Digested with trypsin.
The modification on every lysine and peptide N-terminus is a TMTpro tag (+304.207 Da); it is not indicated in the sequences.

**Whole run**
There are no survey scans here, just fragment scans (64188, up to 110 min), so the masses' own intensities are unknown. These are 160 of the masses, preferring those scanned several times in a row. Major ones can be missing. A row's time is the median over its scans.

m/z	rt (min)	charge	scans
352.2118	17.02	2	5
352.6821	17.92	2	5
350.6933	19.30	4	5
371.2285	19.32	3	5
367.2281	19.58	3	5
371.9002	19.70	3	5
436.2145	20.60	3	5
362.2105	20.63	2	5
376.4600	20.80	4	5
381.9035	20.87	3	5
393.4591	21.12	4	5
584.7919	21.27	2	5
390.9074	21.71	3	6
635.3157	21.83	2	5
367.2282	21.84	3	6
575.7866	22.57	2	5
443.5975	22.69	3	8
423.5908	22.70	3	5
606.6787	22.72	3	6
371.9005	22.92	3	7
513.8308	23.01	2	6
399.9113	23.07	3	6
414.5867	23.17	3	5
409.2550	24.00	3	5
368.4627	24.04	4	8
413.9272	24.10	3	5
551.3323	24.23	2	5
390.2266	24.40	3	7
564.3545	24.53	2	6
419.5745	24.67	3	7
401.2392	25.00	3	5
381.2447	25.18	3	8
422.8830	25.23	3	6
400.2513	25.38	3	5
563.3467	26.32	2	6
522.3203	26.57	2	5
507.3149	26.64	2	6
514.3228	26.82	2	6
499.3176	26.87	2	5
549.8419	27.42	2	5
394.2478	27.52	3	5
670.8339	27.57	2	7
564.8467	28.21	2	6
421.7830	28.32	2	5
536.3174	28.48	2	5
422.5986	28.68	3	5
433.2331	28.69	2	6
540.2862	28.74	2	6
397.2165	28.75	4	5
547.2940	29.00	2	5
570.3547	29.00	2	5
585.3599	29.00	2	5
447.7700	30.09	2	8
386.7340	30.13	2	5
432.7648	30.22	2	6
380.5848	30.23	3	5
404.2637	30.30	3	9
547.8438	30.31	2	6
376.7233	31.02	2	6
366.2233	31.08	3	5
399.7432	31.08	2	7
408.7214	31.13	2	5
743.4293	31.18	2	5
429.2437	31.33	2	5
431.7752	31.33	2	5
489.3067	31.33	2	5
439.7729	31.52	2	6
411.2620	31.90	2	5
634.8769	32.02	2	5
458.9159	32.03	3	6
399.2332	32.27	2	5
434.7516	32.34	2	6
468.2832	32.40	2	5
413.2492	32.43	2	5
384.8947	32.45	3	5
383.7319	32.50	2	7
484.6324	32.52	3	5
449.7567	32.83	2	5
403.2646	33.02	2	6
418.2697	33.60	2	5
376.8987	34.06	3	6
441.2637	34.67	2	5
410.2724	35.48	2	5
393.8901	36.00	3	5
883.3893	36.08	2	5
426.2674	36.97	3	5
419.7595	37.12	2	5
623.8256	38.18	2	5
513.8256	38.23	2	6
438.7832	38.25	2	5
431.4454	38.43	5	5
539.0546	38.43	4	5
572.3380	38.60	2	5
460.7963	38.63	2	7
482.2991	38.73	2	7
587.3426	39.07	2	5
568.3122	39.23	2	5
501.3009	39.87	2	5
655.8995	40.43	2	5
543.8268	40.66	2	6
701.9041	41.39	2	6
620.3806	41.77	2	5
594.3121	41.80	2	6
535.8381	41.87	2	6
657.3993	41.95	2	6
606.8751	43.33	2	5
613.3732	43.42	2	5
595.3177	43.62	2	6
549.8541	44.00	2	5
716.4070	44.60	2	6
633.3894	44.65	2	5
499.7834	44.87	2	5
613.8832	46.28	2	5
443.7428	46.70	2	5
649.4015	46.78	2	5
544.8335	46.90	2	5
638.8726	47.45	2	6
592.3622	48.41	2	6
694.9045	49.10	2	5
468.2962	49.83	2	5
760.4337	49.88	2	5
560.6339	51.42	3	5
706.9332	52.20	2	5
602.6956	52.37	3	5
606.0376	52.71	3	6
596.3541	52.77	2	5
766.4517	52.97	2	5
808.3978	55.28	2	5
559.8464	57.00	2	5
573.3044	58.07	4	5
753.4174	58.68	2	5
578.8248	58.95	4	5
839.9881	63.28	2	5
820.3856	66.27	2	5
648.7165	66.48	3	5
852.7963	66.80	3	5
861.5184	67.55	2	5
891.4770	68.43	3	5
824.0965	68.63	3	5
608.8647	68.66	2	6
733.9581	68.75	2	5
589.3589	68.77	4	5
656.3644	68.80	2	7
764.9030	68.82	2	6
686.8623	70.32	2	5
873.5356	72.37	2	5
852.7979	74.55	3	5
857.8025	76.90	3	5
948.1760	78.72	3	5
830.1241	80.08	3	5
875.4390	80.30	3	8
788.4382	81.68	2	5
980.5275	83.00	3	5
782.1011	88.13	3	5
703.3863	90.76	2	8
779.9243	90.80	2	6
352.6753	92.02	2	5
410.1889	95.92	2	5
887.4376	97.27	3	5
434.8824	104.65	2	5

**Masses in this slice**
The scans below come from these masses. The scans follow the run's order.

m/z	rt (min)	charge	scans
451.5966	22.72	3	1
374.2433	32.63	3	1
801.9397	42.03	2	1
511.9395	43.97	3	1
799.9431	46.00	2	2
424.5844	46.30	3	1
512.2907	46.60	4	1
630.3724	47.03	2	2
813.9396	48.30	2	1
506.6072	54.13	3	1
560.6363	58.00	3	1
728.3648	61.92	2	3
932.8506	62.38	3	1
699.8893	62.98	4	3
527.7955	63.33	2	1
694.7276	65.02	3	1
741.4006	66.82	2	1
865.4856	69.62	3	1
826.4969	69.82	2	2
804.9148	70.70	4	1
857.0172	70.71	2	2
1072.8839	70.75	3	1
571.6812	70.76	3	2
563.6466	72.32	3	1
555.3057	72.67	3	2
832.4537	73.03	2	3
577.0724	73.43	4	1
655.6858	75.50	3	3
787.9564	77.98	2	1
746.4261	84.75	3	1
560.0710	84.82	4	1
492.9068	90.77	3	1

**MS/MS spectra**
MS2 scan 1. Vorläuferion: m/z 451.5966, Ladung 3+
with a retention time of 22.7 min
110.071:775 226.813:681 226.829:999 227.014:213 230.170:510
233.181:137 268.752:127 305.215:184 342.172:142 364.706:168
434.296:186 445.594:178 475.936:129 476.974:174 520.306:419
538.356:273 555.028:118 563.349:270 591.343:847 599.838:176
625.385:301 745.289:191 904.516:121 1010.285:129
Identified fragments: 110.071 = Imm-H, 305.215 = cleaved tag, 364.706 = b5++, 434.296 = y1-NH3, 445.594 = prec-H2O+++, 520.306 = b3, 538.356 = y2, 563.349 = a4, 591.343 = b4, 625.385 = y3
Best hit: GGTAHSSK
P(correct): 95%

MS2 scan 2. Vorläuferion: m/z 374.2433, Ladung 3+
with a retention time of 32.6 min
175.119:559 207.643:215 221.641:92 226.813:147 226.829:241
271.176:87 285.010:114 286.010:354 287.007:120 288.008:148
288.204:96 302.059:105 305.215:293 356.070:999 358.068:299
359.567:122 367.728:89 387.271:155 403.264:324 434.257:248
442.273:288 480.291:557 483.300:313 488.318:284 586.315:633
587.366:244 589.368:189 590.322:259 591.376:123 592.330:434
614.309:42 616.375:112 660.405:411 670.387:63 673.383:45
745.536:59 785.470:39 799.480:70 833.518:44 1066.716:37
Identified fragments: 175.119 = y1, 271.176 = y2-NH3, 288.204 = y2, 305.215 = cleaved tag, 367.728 = b4++, 387.271 = y3, 488.318 = y4, 589.368 = y5, 616.375 = b3-NH3, 660.405 = y6, 833.518 = b5
Best hit: RATTVLR
P(correct): 95%

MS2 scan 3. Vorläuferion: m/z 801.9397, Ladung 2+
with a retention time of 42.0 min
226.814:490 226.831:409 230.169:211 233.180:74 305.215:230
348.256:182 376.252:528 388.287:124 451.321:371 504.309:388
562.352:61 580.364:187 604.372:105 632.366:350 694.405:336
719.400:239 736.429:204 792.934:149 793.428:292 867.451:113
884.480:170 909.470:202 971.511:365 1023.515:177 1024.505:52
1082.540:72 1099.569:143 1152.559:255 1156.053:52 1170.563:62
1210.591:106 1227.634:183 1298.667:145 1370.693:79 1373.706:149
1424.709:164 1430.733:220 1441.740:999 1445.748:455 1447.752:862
Identified fragments: 305.215 = cleaved tag, 348.256 = a1, 376.252 = b1, 451.321 = y1, 504.309 = b2, 562.352 = y2-H2O, 580.364 = y2, 604.372 = a3, 632.366 = b3, 694.405 = y3, 719.400 = b4, 792.934 = prec-H2O++, 793.428 = prec-NH3++, 867.451 = y4-NH3, 884.480 = y4, 909.470 = b5, 971.511 = y5, 1023.515 = b6, 1082.540 = y6-NH3, 1099.569 = y6, 1152.559 = b7, 1210.591 = y7-NH3, 1227.634 = y7
Best hit: AQQSW[Trp->Kynurenin]NEK
P(correct): 90%

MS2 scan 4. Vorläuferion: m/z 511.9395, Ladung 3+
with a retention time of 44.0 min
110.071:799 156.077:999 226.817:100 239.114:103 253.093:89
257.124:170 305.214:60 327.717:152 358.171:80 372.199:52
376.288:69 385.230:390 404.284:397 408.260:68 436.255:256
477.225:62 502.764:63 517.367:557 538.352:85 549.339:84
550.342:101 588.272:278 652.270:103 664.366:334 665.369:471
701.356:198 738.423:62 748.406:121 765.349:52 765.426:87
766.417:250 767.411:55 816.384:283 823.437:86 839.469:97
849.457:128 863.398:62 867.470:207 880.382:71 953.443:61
Identified fragments: 110.071 = Imm-H, 305.214 = cleaved tag, 327.717 = b3++, 372.199 = y3-CH4SO, 376.288 = a1, 385.230 = b4++, 404.284 = b1, 517.367 = b2, 588.272 = y5-CH4SO, 652.270 = y5, 701.356 = y6-CH4SO, 765.349 = y6, 816.384 = y7-CH4SO, 880.382 = y7, 953.443 = y8-CH4SO
Best hit: VIHDISEM[Oxidation]NR
P(correct): 99%

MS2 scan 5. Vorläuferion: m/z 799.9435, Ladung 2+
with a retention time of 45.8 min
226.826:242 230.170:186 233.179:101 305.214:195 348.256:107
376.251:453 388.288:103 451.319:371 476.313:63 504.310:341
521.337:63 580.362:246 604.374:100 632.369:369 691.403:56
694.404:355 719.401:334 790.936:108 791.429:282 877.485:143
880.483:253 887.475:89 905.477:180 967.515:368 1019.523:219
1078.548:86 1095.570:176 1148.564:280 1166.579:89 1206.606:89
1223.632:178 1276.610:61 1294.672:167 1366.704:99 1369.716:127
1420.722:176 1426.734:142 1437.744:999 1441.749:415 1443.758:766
Relative to scan 3, this peptide measures about 3.99 Da lighter. Shared peaks include scan 3's b1, b2, b3, b4, y1, y2 and y3. Moved by the same mass: that scan's b5 to 905.477, b6 to 1019.523, b7 to 1148.564, y4 to 880.483, y5 to 967.515.
Identified fragments: 305.214 = cleaved tag, 348.256 = a1, 376.251 = b1, 451.319 = y1, 476.313 = a2, 504.310 = b2, 580.362 = y2, 604.374 = a3, 632.369 = b3, 691.403 = a4, 694.404 = y3, 719.401 = b4, 790.936 = prec-H2O++, 791.429 = prec-NH3++, 877.485 = a5, 880.483 = y4, 887.475 = b5-H2O, 905.477 = b5, 967.515 = y5, 1019.523 = b6, 1078.548 = y6-NH3, 1095.570 = y6, 1148.564 = b7, 1206.606 = y7-NH3, 1223.632 = y7
Best hit: AQQSWNEK
P(correct): 99%

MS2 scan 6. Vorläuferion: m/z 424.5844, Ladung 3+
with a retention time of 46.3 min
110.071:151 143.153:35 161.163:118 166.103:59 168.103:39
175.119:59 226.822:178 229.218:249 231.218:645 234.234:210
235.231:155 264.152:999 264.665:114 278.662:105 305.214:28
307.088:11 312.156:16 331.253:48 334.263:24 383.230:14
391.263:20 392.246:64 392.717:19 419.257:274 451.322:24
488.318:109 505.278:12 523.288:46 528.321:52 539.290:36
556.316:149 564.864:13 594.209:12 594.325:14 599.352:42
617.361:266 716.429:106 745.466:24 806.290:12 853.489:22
Identified fragments: 110.071 = Imm-H, 175.119 = y1, 278.662 = b2++, 305.214 = cleaved tag, 391.263 = a1, 392.717 = b4++, 419.257 = b1, 488.318 = y4, 528.321 = a2, 539.290 = b2-NH3, 556.316 = b2, 599.352 = y5-H2O, 617.361 = y5, 716.429 = y6, 853.489 = y7
Best hit: NHVESLLR
P(correct): 99%

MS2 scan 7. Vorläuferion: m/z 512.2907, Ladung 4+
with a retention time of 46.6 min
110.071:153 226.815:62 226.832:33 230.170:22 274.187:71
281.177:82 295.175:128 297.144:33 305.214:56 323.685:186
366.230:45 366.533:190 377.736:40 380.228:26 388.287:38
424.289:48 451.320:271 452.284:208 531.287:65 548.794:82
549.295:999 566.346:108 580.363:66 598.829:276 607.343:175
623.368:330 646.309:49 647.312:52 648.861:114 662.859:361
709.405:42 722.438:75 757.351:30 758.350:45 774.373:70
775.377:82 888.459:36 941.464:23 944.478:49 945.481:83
Identified fragments: 110.071 = Imm-H, 305.214 = cleaved tag, 366.533 = b7+++, 377.736 = b4++, 451.320 = y1, 549.295 = b7++, 566.346 = y2, 598.829 = b8++, 623.368 = y3, 662.859 = b9++, 722.438 = y4
Best hit: GHVRPMDVQVGDK
P(correct): 99%

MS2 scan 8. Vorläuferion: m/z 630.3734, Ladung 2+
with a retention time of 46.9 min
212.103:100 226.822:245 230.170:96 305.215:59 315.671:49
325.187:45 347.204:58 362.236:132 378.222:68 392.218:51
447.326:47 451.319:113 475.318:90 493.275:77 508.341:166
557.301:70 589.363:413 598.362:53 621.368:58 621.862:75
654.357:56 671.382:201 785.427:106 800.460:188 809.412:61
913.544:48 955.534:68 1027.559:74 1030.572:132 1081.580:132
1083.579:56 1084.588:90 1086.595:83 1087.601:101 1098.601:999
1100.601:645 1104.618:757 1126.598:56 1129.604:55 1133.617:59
Identified fragments: 305.215 = cleaved tag, 325.187 = int INP, 347.204 = y3, 362.236 = b1, 447.326 = a2, 475.318 = b2, 557.301 = y5-NH3, 589.363 = b3, 621.368 = prec-H2O++, 621.862 = prec-NH3++, 654.357 = y6-NH3, 671.382 = y6, 785.427 = y7, 800.460 = b5, 913.544 = b6
Best hit: GINPNIATR
P(correct): 99%

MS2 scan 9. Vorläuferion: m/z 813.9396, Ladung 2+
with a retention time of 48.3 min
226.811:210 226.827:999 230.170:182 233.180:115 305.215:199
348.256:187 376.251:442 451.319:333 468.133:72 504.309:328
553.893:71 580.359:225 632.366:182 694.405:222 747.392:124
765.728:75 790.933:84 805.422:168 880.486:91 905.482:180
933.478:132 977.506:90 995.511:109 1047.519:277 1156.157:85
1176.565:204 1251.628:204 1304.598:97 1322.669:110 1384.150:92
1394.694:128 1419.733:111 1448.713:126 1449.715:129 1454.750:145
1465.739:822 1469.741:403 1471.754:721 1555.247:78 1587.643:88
Against scan 5, the neutral mass is about 27.99 Da heavier. Shared peaks include that scan's b1, b2, b3, y1, y2, y3 and y4. Moved by the same mass: scan 5's b4 to 747.392, b5 to 933.478, b6 to 1047.519, b7 to 1176.565, y5 to 995.511.
Identified fragments: 305.215 = cleaved tag, 348.256 = a1, 376.251 = b1, 451.319 = y1, 504.309 = b2, 580.359 = y2, 632.366 = b3, 694.405 = y3, 747.392 = b4, 805.422 = prec-NH3++, 880.486 = y4, 905.482 = a5, 933.478 = b5, 977.506 = y5-H2O, 995.511 = y5, 1047.519 = b6, 1176.565 = b7, 1251.628 = y7
Best hit: AQQS[Formyl]WNEK
P(correct): 90%

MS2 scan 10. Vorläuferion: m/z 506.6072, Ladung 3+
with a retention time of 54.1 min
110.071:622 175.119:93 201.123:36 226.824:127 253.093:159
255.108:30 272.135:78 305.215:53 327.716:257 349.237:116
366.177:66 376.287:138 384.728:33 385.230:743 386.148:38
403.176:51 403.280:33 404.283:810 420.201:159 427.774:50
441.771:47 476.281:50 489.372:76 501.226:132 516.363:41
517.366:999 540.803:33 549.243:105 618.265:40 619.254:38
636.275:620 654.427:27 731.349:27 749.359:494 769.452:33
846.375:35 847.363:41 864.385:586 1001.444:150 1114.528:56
Against scan 4, this peptide measures about 16.00 Da lighter. Recurring here: that scan's b1, b2, b3++ and b4++. Moved by the same mass: scan 4's y5 to 636.275, y6 to 749.359, y7 to 864.385.
Identified fragments: 110.071 = Imm-H, 175.119 = y1, 201.123 = int IS, 253.093 = int HD, 272.135 = y2-NH3, 305.215 = cleaved tag, 327.716 = b3++, 366.177 = y6-H2O++, 376.287 = a1, 385.230 = b4++, 403.176 = y3-NH3, 404.283 = b1, 420.201 = y3, 441.771 = b5++, 476.281 = b6-H2O++, 489.372 = a2, 501.226 = y8++, 517.366 = b2, 540.803 = b7-H2O++, 549.243 = y4, 618.265 = y5-H2O, 619.254 = y5-NH3, 636.275 = y5, 654.427 = b3, 731.349 = y6-H2O, 749.359 = y6, 769.452 = b4, 846.375 = y7-H2O, 847.363 = y7-NH3, 864.385 = y7, 1001.444 = y8, 1114.528 = y9
Best hit: VIHDISEMNR
P(correct): 99%

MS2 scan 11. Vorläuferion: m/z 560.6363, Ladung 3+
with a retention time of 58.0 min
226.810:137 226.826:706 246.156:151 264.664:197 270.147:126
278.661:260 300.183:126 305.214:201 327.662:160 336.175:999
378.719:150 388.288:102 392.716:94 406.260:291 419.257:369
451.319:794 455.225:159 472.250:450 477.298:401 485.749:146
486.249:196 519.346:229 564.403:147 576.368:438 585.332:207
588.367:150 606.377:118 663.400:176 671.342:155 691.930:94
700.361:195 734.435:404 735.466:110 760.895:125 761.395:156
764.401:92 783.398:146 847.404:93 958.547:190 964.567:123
Identified fragments: 246.156 = y2, 305.214 = cleaved tag, 406.260 = b1, 455.225 = y4-NH3, 472.250 = y4, 519.346 = b2, 585.332 = y5, 588.367 = b3-H2O, 606.377 = b3, 700.361 = y6, 734.435 = b4, 783.398 = y7-CH4SO, 847.404 = y7
Best hit: TLSQVM[Oxidation]DIPEAR
P(correct): 99%

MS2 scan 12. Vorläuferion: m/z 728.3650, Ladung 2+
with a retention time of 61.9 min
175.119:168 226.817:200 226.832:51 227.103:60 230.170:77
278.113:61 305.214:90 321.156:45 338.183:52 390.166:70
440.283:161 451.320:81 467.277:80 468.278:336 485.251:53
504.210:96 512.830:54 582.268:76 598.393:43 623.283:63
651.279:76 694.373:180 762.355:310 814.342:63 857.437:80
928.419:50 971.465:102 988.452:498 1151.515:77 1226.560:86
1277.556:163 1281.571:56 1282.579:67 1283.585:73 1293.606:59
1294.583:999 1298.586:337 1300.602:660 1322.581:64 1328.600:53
Identified fragments: 175.119 = y1, 305.214 = cleaved tag, 321.156 = y2-NH3, 338.183 = y2, 390.166 = int PEY, 440.283 = a1, 468.278 = b1, 485.251 = y3, 504.210 = int PEYN, 582.268 = y4-NH3, 651.279 = int PEYNF, 694.373 = b3, 762.355 = y5, 814.342 = int PEYNFY, 857.437 = b4, 988.452 = y7
Best hit: YPEYNFYR
P(correct): 99%

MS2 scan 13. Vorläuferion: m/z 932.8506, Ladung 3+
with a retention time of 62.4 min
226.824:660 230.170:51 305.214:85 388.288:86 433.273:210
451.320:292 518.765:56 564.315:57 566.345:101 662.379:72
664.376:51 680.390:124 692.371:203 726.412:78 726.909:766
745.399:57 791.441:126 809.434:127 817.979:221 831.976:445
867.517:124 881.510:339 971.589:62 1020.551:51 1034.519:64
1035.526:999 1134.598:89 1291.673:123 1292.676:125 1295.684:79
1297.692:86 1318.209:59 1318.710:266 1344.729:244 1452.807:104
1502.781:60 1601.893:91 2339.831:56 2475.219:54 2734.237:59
Identified fragments: 305.214 = cleaved tag, 433.273 = b1, 451.320 = y1, 564.315 = b2, 566.345 = y2, 662.379 = y3-H2O, 664.376 = a3, 680.390 = y3, 692.371 = b3, 726.909 = b8++, 791.441 = b4, 809.434 = y4, 831.976 = b10++, 881.510 = b11++, 1035.526 = y6, 1134.598 = y7, 1344.729 = y9, 1452.807 = b8
Best hit: QMQVGGKDPLVPEENDK
P(correct): 99%

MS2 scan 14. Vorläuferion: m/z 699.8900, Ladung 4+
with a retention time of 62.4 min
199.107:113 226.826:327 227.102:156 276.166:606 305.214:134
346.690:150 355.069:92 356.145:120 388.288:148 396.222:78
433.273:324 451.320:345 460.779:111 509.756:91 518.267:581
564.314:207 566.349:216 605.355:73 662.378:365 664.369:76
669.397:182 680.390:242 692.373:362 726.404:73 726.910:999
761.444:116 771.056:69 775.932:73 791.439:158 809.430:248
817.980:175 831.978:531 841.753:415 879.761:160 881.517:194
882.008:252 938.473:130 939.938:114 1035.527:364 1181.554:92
The same neutral mass as scan 13, in a different charge state and at about the same time. Recurring here: scan 13's b8++, b10++, b11++, y1, y2, y3, y4 and y6.
Identified fragments: 199.107 = int PE-CO, 227.102 = int PE, 305.214 = cleaved tag, 356.145 = int PEE, 433.273 = b1, 451.320 = y1, 509.756 = y6-NH3++, 518.267 = y6++, 564.314 = b2, 566.349 = y2, 605.355 = int GKD, 662.378 = y3-H2O, 669.397 = b7++, 680.390 = y3, 692.373 = b3, 726.910 = b8++, 791.439 = b4, 809.430 = y4, 831.978 = b10++, 881.517 = b11++, 938.473 = y5, 1035.527 = y6
Best hit: QMQVGGKDPLVPEENDK
P(correct): 99%

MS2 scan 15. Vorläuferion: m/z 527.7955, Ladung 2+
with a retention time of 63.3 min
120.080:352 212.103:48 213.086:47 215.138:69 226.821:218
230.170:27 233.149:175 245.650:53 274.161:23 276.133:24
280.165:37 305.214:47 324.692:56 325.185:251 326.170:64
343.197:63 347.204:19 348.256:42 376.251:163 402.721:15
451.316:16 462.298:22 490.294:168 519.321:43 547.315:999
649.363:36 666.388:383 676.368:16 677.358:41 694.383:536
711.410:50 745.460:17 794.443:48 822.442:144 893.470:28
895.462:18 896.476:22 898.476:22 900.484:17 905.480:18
Identified fragments: 120.080 = Imm-F, 215.138 = y2-H2O, 233.149 = y2, 276.133 = int FQ, 305.214 = cleaved tag, 343.197 = y3-H2O, 348.256 = a1, 376.251 = b1, 462.298 = a2, 490.294 = b2, 519.321 = a3, 547.315 = b3, 666.388 = a4, 676.368 = b4-H2O, 677.358 = b4-NH3, 694.383 = b4, 794.443 = a5, 822.442 = b5, 905.480 = b6-H2O
Best hit: ANGFQTL
P(correct): 95%

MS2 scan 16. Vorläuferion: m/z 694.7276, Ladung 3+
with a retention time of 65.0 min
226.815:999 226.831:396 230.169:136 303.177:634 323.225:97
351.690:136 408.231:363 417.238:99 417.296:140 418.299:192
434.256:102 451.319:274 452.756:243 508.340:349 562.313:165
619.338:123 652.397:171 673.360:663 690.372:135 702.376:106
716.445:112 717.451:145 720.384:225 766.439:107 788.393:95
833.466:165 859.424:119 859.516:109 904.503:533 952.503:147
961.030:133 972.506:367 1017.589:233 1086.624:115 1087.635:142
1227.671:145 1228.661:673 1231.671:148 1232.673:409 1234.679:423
Identified fragments: 434.256 = b1, 451.319 = y1, 508.340 = y2, 619.338 = b3, 652.397 = y4, 702.376 = b4-H2O, 720.384 = b4, 766.439 = y5, 833.466 = b5, 904.503 = b6, 952.503 = y7, 1017.589 = b7, 1232.673 = y10-NH3
Best hit: EGQTLAIIGENGSGK
P(correct): 99%
Likely also present: IIADAAIDAGR (2+, m/z 695.40): 303.177 = y3, 673.360 = y7, 788.393 = y8, 859.424 = y9, 859.516 = b6, 972.506 = y10, 1087.635 = b8

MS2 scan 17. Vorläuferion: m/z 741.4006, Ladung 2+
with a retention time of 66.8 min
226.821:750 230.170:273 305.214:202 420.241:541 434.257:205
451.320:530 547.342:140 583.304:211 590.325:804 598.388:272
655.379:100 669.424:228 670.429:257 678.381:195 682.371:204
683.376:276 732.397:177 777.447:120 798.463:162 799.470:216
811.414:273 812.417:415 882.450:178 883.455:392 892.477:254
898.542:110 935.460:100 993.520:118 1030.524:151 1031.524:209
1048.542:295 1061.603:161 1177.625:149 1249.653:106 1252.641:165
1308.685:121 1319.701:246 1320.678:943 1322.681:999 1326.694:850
Identified fragments: 305.214 = cleaved tag, 434.257 = b1, 547.342 = b2, 590.325 = y6, 678.381 = b3, 732.397 = prec-H2O++, 777.447 = b4, 892.477 = b5, 935.460 = y9, 993.520 = b6, 1030.524 = y10-H2O, 1031.524 = y10-NH3, 1048.542 = y10
Best hit: ELMVDTLSGGR
P(correct): 99%
Likely also present: DYVEAFK (2+, m/z 740.42): 451.320 = y1, 583.304 = b2, 598.388 = y2, 669.424 = y3, 682.371 = b3, 798.463 = y4, 811.414 = b4, 882.450 = b5

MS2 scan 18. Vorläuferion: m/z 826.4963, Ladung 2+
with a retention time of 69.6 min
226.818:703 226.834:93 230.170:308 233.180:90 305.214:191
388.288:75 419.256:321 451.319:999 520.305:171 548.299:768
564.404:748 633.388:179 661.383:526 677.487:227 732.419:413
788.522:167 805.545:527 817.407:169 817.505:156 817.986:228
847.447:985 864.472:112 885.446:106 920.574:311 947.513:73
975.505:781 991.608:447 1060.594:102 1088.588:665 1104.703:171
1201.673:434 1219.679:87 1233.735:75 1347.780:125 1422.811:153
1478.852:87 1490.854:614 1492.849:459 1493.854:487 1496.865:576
Identified fragments: 305.214 = cleaved tag, 419.256 = b1, 451.319 = y1, 520.305 = a2, 548.299 = b2, 564.404 = y2, 633.388 = a3, 661.383 = b3, 677.487 = y3, 732.419 = b4, 788.522 = y4-NH3, 805.545 = y4, 817.986 = prec-NH3++, 847.447 = b5, 920.574 = y5, 947.513 = a6, 975.505 = b6, 991.608 = y6, 1060.594 = a7, 1088.588 = b7, 1104.703 = y7, 1201.673 = b8, 1233.735 = y8
Best hit: NEIADQILK
P(correct): 99%

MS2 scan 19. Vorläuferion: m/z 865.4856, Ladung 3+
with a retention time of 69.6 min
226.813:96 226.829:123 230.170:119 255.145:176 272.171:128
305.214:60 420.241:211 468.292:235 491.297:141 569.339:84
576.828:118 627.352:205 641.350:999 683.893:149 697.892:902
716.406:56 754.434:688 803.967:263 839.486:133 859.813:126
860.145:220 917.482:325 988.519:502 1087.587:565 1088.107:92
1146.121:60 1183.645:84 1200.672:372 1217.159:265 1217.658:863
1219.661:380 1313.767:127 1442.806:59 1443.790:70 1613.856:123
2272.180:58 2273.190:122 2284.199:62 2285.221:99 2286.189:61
Identified fragments: 255.145 = y2-NH3, 272.171 = y2, 305.214 = cleaved tag, 420.241 = b1, 468.292 = y4, 491.297 = b3++, 569.339 = y5, 576.828 = b5++, 641.350 = b6++, 697.892 = b7++, 716.406 = y6, 754.434 = b8++, 803.967 = b9++, 839.486 = b10++, 859.813 = prec-NH3+++, 860.145 = prec-NH3+++ isotope, 917.482 = y8, 988.519 = y9, 1087.587 = y10, 1088.107 = y17++, 1183.645 = y11-NH3, 1200.672 = y11, 1313.767 = y12, 1442.806 = y13, 1613.856 = y15
Best hit: DKEGNEIIVASNFTPVPR
P(correct): 99%

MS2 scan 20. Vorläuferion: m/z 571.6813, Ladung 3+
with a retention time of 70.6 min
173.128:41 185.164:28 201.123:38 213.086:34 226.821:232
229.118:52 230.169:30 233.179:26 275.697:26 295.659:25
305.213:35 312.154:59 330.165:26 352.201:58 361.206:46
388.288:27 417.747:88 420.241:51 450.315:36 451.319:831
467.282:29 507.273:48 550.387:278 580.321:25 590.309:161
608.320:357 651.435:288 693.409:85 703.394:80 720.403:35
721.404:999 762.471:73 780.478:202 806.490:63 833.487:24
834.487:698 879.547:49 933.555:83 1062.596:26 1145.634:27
Identified fragments: 173.128 = int TV-CO, 201.123 = int TV, 229.118 = int VE, 275.697 = y2++, 305.213 = cleaved tag, 312.154 = int VET-H2O, 330.165 = int VET, 420.241 = b1, 451.319 = y1, 507.273 = b2, 550.387 = y2, 580.321 = a3, 590.309 = b3-H2O, 608.320 = b3, 651.435 = y3, 693.409 = a4, 703.394 = b4-H2O, 721.404 = b4, 762.471 = y4-H2O, 780.478 = y4, 806.490 = a5, 834.487 = b5, 879.547 = y5, 933.555 = b6, 1062.596 = b7, 1145.634 = b8-H2O
Best hit: DSTLLVETVK
P(correct): 99%

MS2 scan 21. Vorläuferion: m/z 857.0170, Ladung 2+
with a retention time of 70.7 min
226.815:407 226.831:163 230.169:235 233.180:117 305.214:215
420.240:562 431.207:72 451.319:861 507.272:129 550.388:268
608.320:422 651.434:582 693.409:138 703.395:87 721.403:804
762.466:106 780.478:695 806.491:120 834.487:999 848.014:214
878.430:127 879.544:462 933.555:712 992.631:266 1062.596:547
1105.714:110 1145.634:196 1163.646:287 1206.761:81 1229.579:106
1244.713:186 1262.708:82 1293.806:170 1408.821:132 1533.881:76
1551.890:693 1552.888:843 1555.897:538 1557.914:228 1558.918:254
Same neutral mass as scan 20, at another charge and at about the same time. The peaks in common include scan 20's b5, b6, b7, y1, y2, y3, y4 and y5.
Identified fragments: 305.214 = cleaved tag, 420.240 = b1, 451.319 = y1, 507.272 = b2, 550.388 = y2, 608.320 = b3, 651.434 = y3, 693.409 = a4, 703.395 = b4-H2O, 721.403 = b4, 762.466 = y4-H2O, 780.478 = y4, 806.491 = a5, 834.487 = b5, 848.014 = prec-H2O++, 879.544 = y5, 933.555 = b6, 992.631 = y6, 1062.596 = b7, 1105.714 = y7, 1145.634 = b8-H2O, 1163.646 = b8, 1206.761 = y8, 1244.713 = b9-H2O, 1262.708 = b9
Best hit: DSTLLVETVK
P(correct): 99%

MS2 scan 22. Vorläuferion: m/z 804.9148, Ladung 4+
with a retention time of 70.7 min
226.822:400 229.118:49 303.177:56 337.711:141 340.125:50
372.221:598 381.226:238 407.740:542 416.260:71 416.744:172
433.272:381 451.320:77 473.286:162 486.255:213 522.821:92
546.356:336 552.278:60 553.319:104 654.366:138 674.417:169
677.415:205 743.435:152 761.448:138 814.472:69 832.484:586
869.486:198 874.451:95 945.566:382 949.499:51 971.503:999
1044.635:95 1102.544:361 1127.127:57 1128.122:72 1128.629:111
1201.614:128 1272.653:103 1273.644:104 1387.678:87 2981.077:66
Identified fragments: 229.118 = int VE, 303.177 = y2, 416.260 = y3, 433.272 = b1, 486.255 = y8++, 546.356 = b2, 553.319 = y4, 654.366 = y5, 674.417 = b3, 743.435 = b4-H2O, 761.448 = b4, 814.472 = b5-H2O, 832.484 = b5, 874.451 = y7, 945.566 = b6, 971.503 = y8, 1044.635 = b7, 1102.544 = y9, 1201.614 = y10, 1272.653 = y11, 1387.678 = y12
Best hit: QLQSALVETAQNNQDAVMPGYTHLQR
P(correct): 99%

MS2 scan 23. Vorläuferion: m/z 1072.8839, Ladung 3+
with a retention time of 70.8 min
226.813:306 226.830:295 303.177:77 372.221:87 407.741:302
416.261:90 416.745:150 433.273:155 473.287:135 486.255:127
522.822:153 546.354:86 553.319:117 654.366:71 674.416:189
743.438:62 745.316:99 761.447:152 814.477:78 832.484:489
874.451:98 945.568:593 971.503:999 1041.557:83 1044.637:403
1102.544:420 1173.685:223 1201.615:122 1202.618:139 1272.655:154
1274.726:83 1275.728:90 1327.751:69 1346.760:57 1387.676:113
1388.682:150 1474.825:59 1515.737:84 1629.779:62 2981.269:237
The same neutral mass as scan 22, at another charge and at about the same time. Recurring here: that scan's y5, y7, y8, y8++, y9, y10, y11 and y12.
Identified fragments: 303.177 = y2, 416.261 = y3, 433.273 = b1, 486.255 = y8++, 546.354 = b2, 553.319 = y4, 654.366 = y5, 674.416 = b3, 743.438 = b4-H2O, 761.447 = b4, 814.477 = b5-H2O, 832.484 = b5, 874.451 = y7, 945.568 = b6, 971.503 = y8, 1044.637 = b7, 1102.544 = y9, 1173.685 = b8, 1201.615 = y10, 1202.618 = y10 isotope, 1272.655 = y11, 1274.726 = b9, 1275.728 = b9 isotope, 1327.751 = b10-H2O, 1387.676 = y12, 1388.682 = y12 isotope, 1515.737 = y13, 1629.779 = y14
Best hit: QLQSALVETAQNNQDAVMPGYTHLQR
P(correct): 99%

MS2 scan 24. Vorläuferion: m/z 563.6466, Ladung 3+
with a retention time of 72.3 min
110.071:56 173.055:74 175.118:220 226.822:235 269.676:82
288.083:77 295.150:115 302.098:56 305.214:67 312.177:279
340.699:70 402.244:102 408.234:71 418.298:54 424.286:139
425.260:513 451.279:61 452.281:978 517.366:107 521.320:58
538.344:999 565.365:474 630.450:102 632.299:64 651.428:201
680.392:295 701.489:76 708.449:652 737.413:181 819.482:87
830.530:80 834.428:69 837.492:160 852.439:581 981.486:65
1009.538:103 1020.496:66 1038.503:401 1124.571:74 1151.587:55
Identified fragments: 110.071 = Imm-H, 173.055 = int DG, 175.118 = y1, 269.676 = y4++, 288.083 = int DGD, 295.150 = y2-NH3, 302.098 = int GDE, 305.214 = cleaved tag, 312.177 = y2, 408.234 = y3-NH3, 424.286 = a1, 425.260 = y3, 452.281 = b1, 521.320 = y4-NH3, 538.344 = y4, 565.365 = b2, 651.428 = y5, 680.392 = b3, 708.449 = y6, 737.413 = b4, 819.482 = y7-H2O, 834.428 = b5-H2O, 837.492 = y7, 852.439 = b5, 981.486 = b6, 1009.538 = y9, 1020.496 = b7-H2O, 1038.503 = b7, 1124.571 = y10, 1151.587 = b8
Best hit: FIDGDEGILLHR
P(correct): 99%

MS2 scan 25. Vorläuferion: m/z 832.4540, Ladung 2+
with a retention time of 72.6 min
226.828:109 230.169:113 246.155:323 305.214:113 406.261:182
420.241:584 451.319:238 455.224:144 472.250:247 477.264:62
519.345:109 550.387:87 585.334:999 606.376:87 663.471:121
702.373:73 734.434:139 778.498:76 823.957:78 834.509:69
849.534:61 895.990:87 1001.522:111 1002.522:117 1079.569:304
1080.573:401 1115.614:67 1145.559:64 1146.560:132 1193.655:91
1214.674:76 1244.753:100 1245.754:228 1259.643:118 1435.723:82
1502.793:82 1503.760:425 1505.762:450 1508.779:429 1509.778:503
Relative to scan 11, the neutral mass is about 15.99 Da lighter. Shared peaks include scan 11's b1, b2, b3, b4, y2, y4 and y5.
Identified fragments: 246.155 = y2, 305.214 = cleaved tag, 406.261 = b1, 455.224 = y4-NH3, 472.250 = y4, 519.345 = b2, 585.334 = y5, 606.376 = b3, 734.434 = b4, 1079.569 = b7, 1080.573 = b7 isotope, 1145.559 = y10
Best hit: TLSQVMDIPEAR
P(correct): 99%

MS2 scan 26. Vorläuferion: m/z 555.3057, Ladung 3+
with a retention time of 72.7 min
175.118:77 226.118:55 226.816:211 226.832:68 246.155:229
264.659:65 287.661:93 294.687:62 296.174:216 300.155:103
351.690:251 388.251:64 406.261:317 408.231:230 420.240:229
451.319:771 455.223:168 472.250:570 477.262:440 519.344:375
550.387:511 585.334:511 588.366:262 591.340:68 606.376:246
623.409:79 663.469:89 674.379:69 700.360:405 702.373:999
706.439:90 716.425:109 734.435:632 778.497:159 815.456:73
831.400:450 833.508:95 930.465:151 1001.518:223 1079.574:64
Same neutral mass as scan 25, at another charge and at about the same time. Recurring here: that scan's b1, b2, b3, b4, b7, y2, y4 and y5.
Identified fragments: 175.118 = y1, 246.155 = y2, 406.261 = b1, 455.223 = y4-NH3, 472.250 = y4, 519.344 = b2, 585.334 = y5, 588.366 = b3-H2O, 606.376 = b3, 700.360 = y6, 706.439 = a4, 716.425 = b4-H2O, 734.435 = b4, 831.400 = y7, 833.508 = b5, 930.465 = y8, 1079.574 = b7
Best hit: TLSQVMDIPEAR
P(correct): 99%

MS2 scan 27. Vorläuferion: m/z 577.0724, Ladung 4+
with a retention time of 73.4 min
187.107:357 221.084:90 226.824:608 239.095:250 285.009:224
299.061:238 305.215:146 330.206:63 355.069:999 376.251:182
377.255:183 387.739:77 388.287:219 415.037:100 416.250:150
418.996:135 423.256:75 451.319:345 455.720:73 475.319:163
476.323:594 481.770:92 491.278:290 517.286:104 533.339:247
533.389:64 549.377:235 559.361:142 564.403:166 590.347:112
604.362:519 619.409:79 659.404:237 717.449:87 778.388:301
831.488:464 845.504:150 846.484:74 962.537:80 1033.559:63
Identified fragments: 187.107 = y2, 305.215 = cleaved tag, 423.256 = y5++, 491.278 = b2, 604.362 = b3, 619.409 = y3, 659.404 = int PEK, 717.449 = b4, 831.488 = b6, 845.504 = y5, 962.537 = b7, 1033.559 = b8
Best hit: GEILGGMAAVEQPEKPA
P(correct): 99%

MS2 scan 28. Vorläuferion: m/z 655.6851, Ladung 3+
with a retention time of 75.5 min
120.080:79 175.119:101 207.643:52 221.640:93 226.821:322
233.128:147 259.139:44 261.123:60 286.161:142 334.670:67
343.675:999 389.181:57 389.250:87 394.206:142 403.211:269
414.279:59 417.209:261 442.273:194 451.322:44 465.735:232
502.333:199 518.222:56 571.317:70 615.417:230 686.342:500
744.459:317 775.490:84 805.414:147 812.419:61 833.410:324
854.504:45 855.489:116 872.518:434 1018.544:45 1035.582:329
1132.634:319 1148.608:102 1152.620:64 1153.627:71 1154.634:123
Identified fragments: 120.080 = Imm-F, 175.119 = y1, 221.640 = b1++, 233.128 = int PY-CO, 259.139 = y2-NH3, 261.123 = int PY, 286.161 = b2++, 334.670 = b3-H2O++, 343.675 = b3++, 389.181 = int PYQ, 389.250 = y3, 414.279 = a1, 417.209 = b4++, 442.273 = b1, 465.735 = b5++, 502.333 = y4, 518.222 = int PYQE, 571.317 = b2, 615.417 = y5, 686.342 = b3, 744.459 = y6, 805.414 = a4, 833.410 = b4, 854.504 = y7-H2O, 855.489 = y7-NH3, 872.518 = y7, 1035.582 = y8, 1132.634 = y9
Best hit: HEDFPYQEILLTR
P(correct): 99%

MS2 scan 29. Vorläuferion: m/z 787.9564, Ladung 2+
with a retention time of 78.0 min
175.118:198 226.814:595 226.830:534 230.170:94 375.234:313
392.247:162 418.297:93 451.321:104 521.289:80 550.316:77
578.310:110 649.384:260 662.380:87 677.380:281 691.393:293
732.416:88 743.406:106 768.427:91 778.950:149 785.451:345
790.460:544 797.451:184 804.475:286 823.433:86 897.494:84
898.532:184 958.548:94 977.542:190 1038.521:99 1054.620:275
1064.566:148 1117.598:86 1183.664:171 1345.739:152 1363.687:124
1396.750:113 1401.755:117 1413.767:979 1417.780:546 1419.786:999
Identified fragments: 175.118 = y1, 375.234 = y3, 392.247 = b1, 521.289 = b2, 550.316 = a3, 578.310 = b3, 677.380 = b4, 768.427 = y7-NH3, 778.950 = prec-H2O++, 785.451 = y7, 790.460 = b5, 898.532 = y8, 958.548 = b7, 1054.620 = y10, 1183.664 = y11
Best hit: SEGVLPAIESLR
P(correct): 99%
Likely also present: SGTVTFTPEVGSAAFETSLR (3+, m/z 787.75): 649.384 = b4, 823.433 = y7, 897.494 = b6, 1038.521 = y10, 1363.687 = y13

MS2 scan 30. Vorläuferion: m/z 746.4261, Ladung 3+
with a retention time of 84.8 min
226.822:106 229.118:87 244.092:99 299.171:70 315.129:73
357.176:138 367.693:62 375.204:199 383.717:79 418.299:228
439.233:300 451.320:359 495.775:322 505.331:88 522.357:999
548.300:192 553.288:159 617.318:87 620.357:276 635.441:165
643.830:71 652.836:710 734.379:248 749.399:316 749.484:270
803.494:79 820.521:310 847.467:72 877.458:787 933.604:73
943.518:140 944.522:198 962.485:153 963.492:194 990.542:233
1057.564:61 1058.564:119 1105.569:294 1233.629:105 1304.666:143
Identified fragments: 229.118 = int LD, 244.092 = int DQ, 299.171 = int IAN, 315.129 = int DQA, 357.176 = int QLD, 418.299 = b1, 451.320 = y1, 505.331 = b2, 522.357 = y2, 620.357 = b3, 635.441 = y3, 749.399 = b4, 749.484 = y4, 803.494 = y5-NH3, 820.521 = y5, 877.458 = b5, 933.604 = y6, 990.542 = b6, 1105.569 = b7, 1233.629 = b8, 1304.666 = b9
Best hit: ISDEQLDQAIANIAK
P(correct): 99%

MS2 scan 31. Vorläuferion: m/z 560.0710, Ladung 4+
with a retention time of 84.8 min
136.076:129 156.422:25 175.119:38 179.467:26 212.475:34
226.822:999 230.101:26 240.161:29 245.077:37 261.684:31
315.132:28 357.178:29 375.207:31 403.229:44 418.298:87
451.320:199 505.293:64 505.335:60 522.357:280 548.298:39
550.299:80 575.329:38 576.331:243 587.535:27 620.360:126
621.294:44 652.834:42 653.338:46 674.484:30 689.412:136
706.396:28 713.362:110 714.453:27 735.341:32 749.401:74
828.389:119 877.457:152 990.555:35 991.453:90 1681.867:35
The same neutral mass as scan 30, at another charge and at about the same time. The peaks in common include that scan's b1, b2, b3, b4, b5, b6, y1 and y2.
Identified fragments: 261.684 = y2++, 315.132 = int DQA, 357.178 = int QLD, 418.298 = b1, 451.320 = y1, 505.335 = b2, 522.357 = y2, 620.360 = b3, 749.401 = b4, 877.457 = b5, 990.555 = b6
Best hit: ISDEQLDQAIANIAK
P(correct): 99%

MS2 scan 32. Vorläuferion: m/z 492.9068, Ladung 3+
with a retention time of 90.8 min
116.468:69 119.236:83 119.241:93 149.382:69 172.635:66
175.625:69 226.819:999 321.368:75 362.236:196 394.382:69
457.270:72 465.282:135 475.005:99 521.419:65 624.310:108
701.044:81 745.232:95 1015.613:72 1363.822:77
Identified fragments: -
Best hit: not identified

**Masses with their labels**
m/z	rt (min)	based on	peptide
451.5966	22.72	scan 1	GGTAHSSK
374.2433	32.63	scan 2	RATTVLR
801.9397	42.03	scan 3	AQQSW[Trp->Kynurenin]NEK
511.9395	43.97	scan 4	VIHDISEM[Oxidation]NR
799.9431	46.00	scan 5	AQQSWNEK
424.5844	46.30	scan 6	NHVESLLR
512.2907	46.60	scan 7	GHVRPMDVQVGDK
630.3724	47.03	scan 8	GINPNIATR
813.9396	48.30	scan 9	AQQS[Formyl]WNEK
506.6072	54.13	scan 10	VIHDISEMNR
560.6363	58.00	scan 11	TLSQVM[Oxidation]DIPEAR
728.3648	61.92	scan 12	YPEYNFYR
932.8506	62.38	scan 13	QMQVGGKDPLVPEENDK
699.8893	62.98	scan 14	QMQVGGKDPLVPEENDK
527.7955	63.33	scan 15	ANGFQTL
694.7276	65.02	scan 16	EGQTLAIIGENGSGK
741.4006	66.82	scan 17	ELMVDTLSGGR
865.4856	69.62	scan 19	DKEGNEIIVASNFTPVPR
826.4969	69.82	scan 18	NEIADQILK
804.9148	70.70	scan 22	QLQSALVETAQNNQDAVMPGYTHLQR
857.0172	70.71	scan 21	DSTLLVETVK
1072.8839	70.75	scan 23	QLQSALVETAQNNQDAVMPGYTHLQR
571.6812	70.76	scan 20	DSTLLVETVK
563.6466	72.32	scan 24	FIDGDEGILLHR
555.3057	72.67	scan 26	TLSQVMDIPEAR
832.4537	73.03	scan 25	TLSQVMDIPEAR
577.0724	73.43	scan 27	GEILGGMAAVEQPEKPA
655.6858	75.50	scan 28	HEDFPYQEILLTR
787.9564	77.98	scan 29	SEGVLPAIESLR
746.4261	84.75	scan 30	ISDEQLDQAIANIAK
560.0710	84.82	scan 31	ISDEQLDQAIANIAK
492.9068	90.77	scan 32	not assigned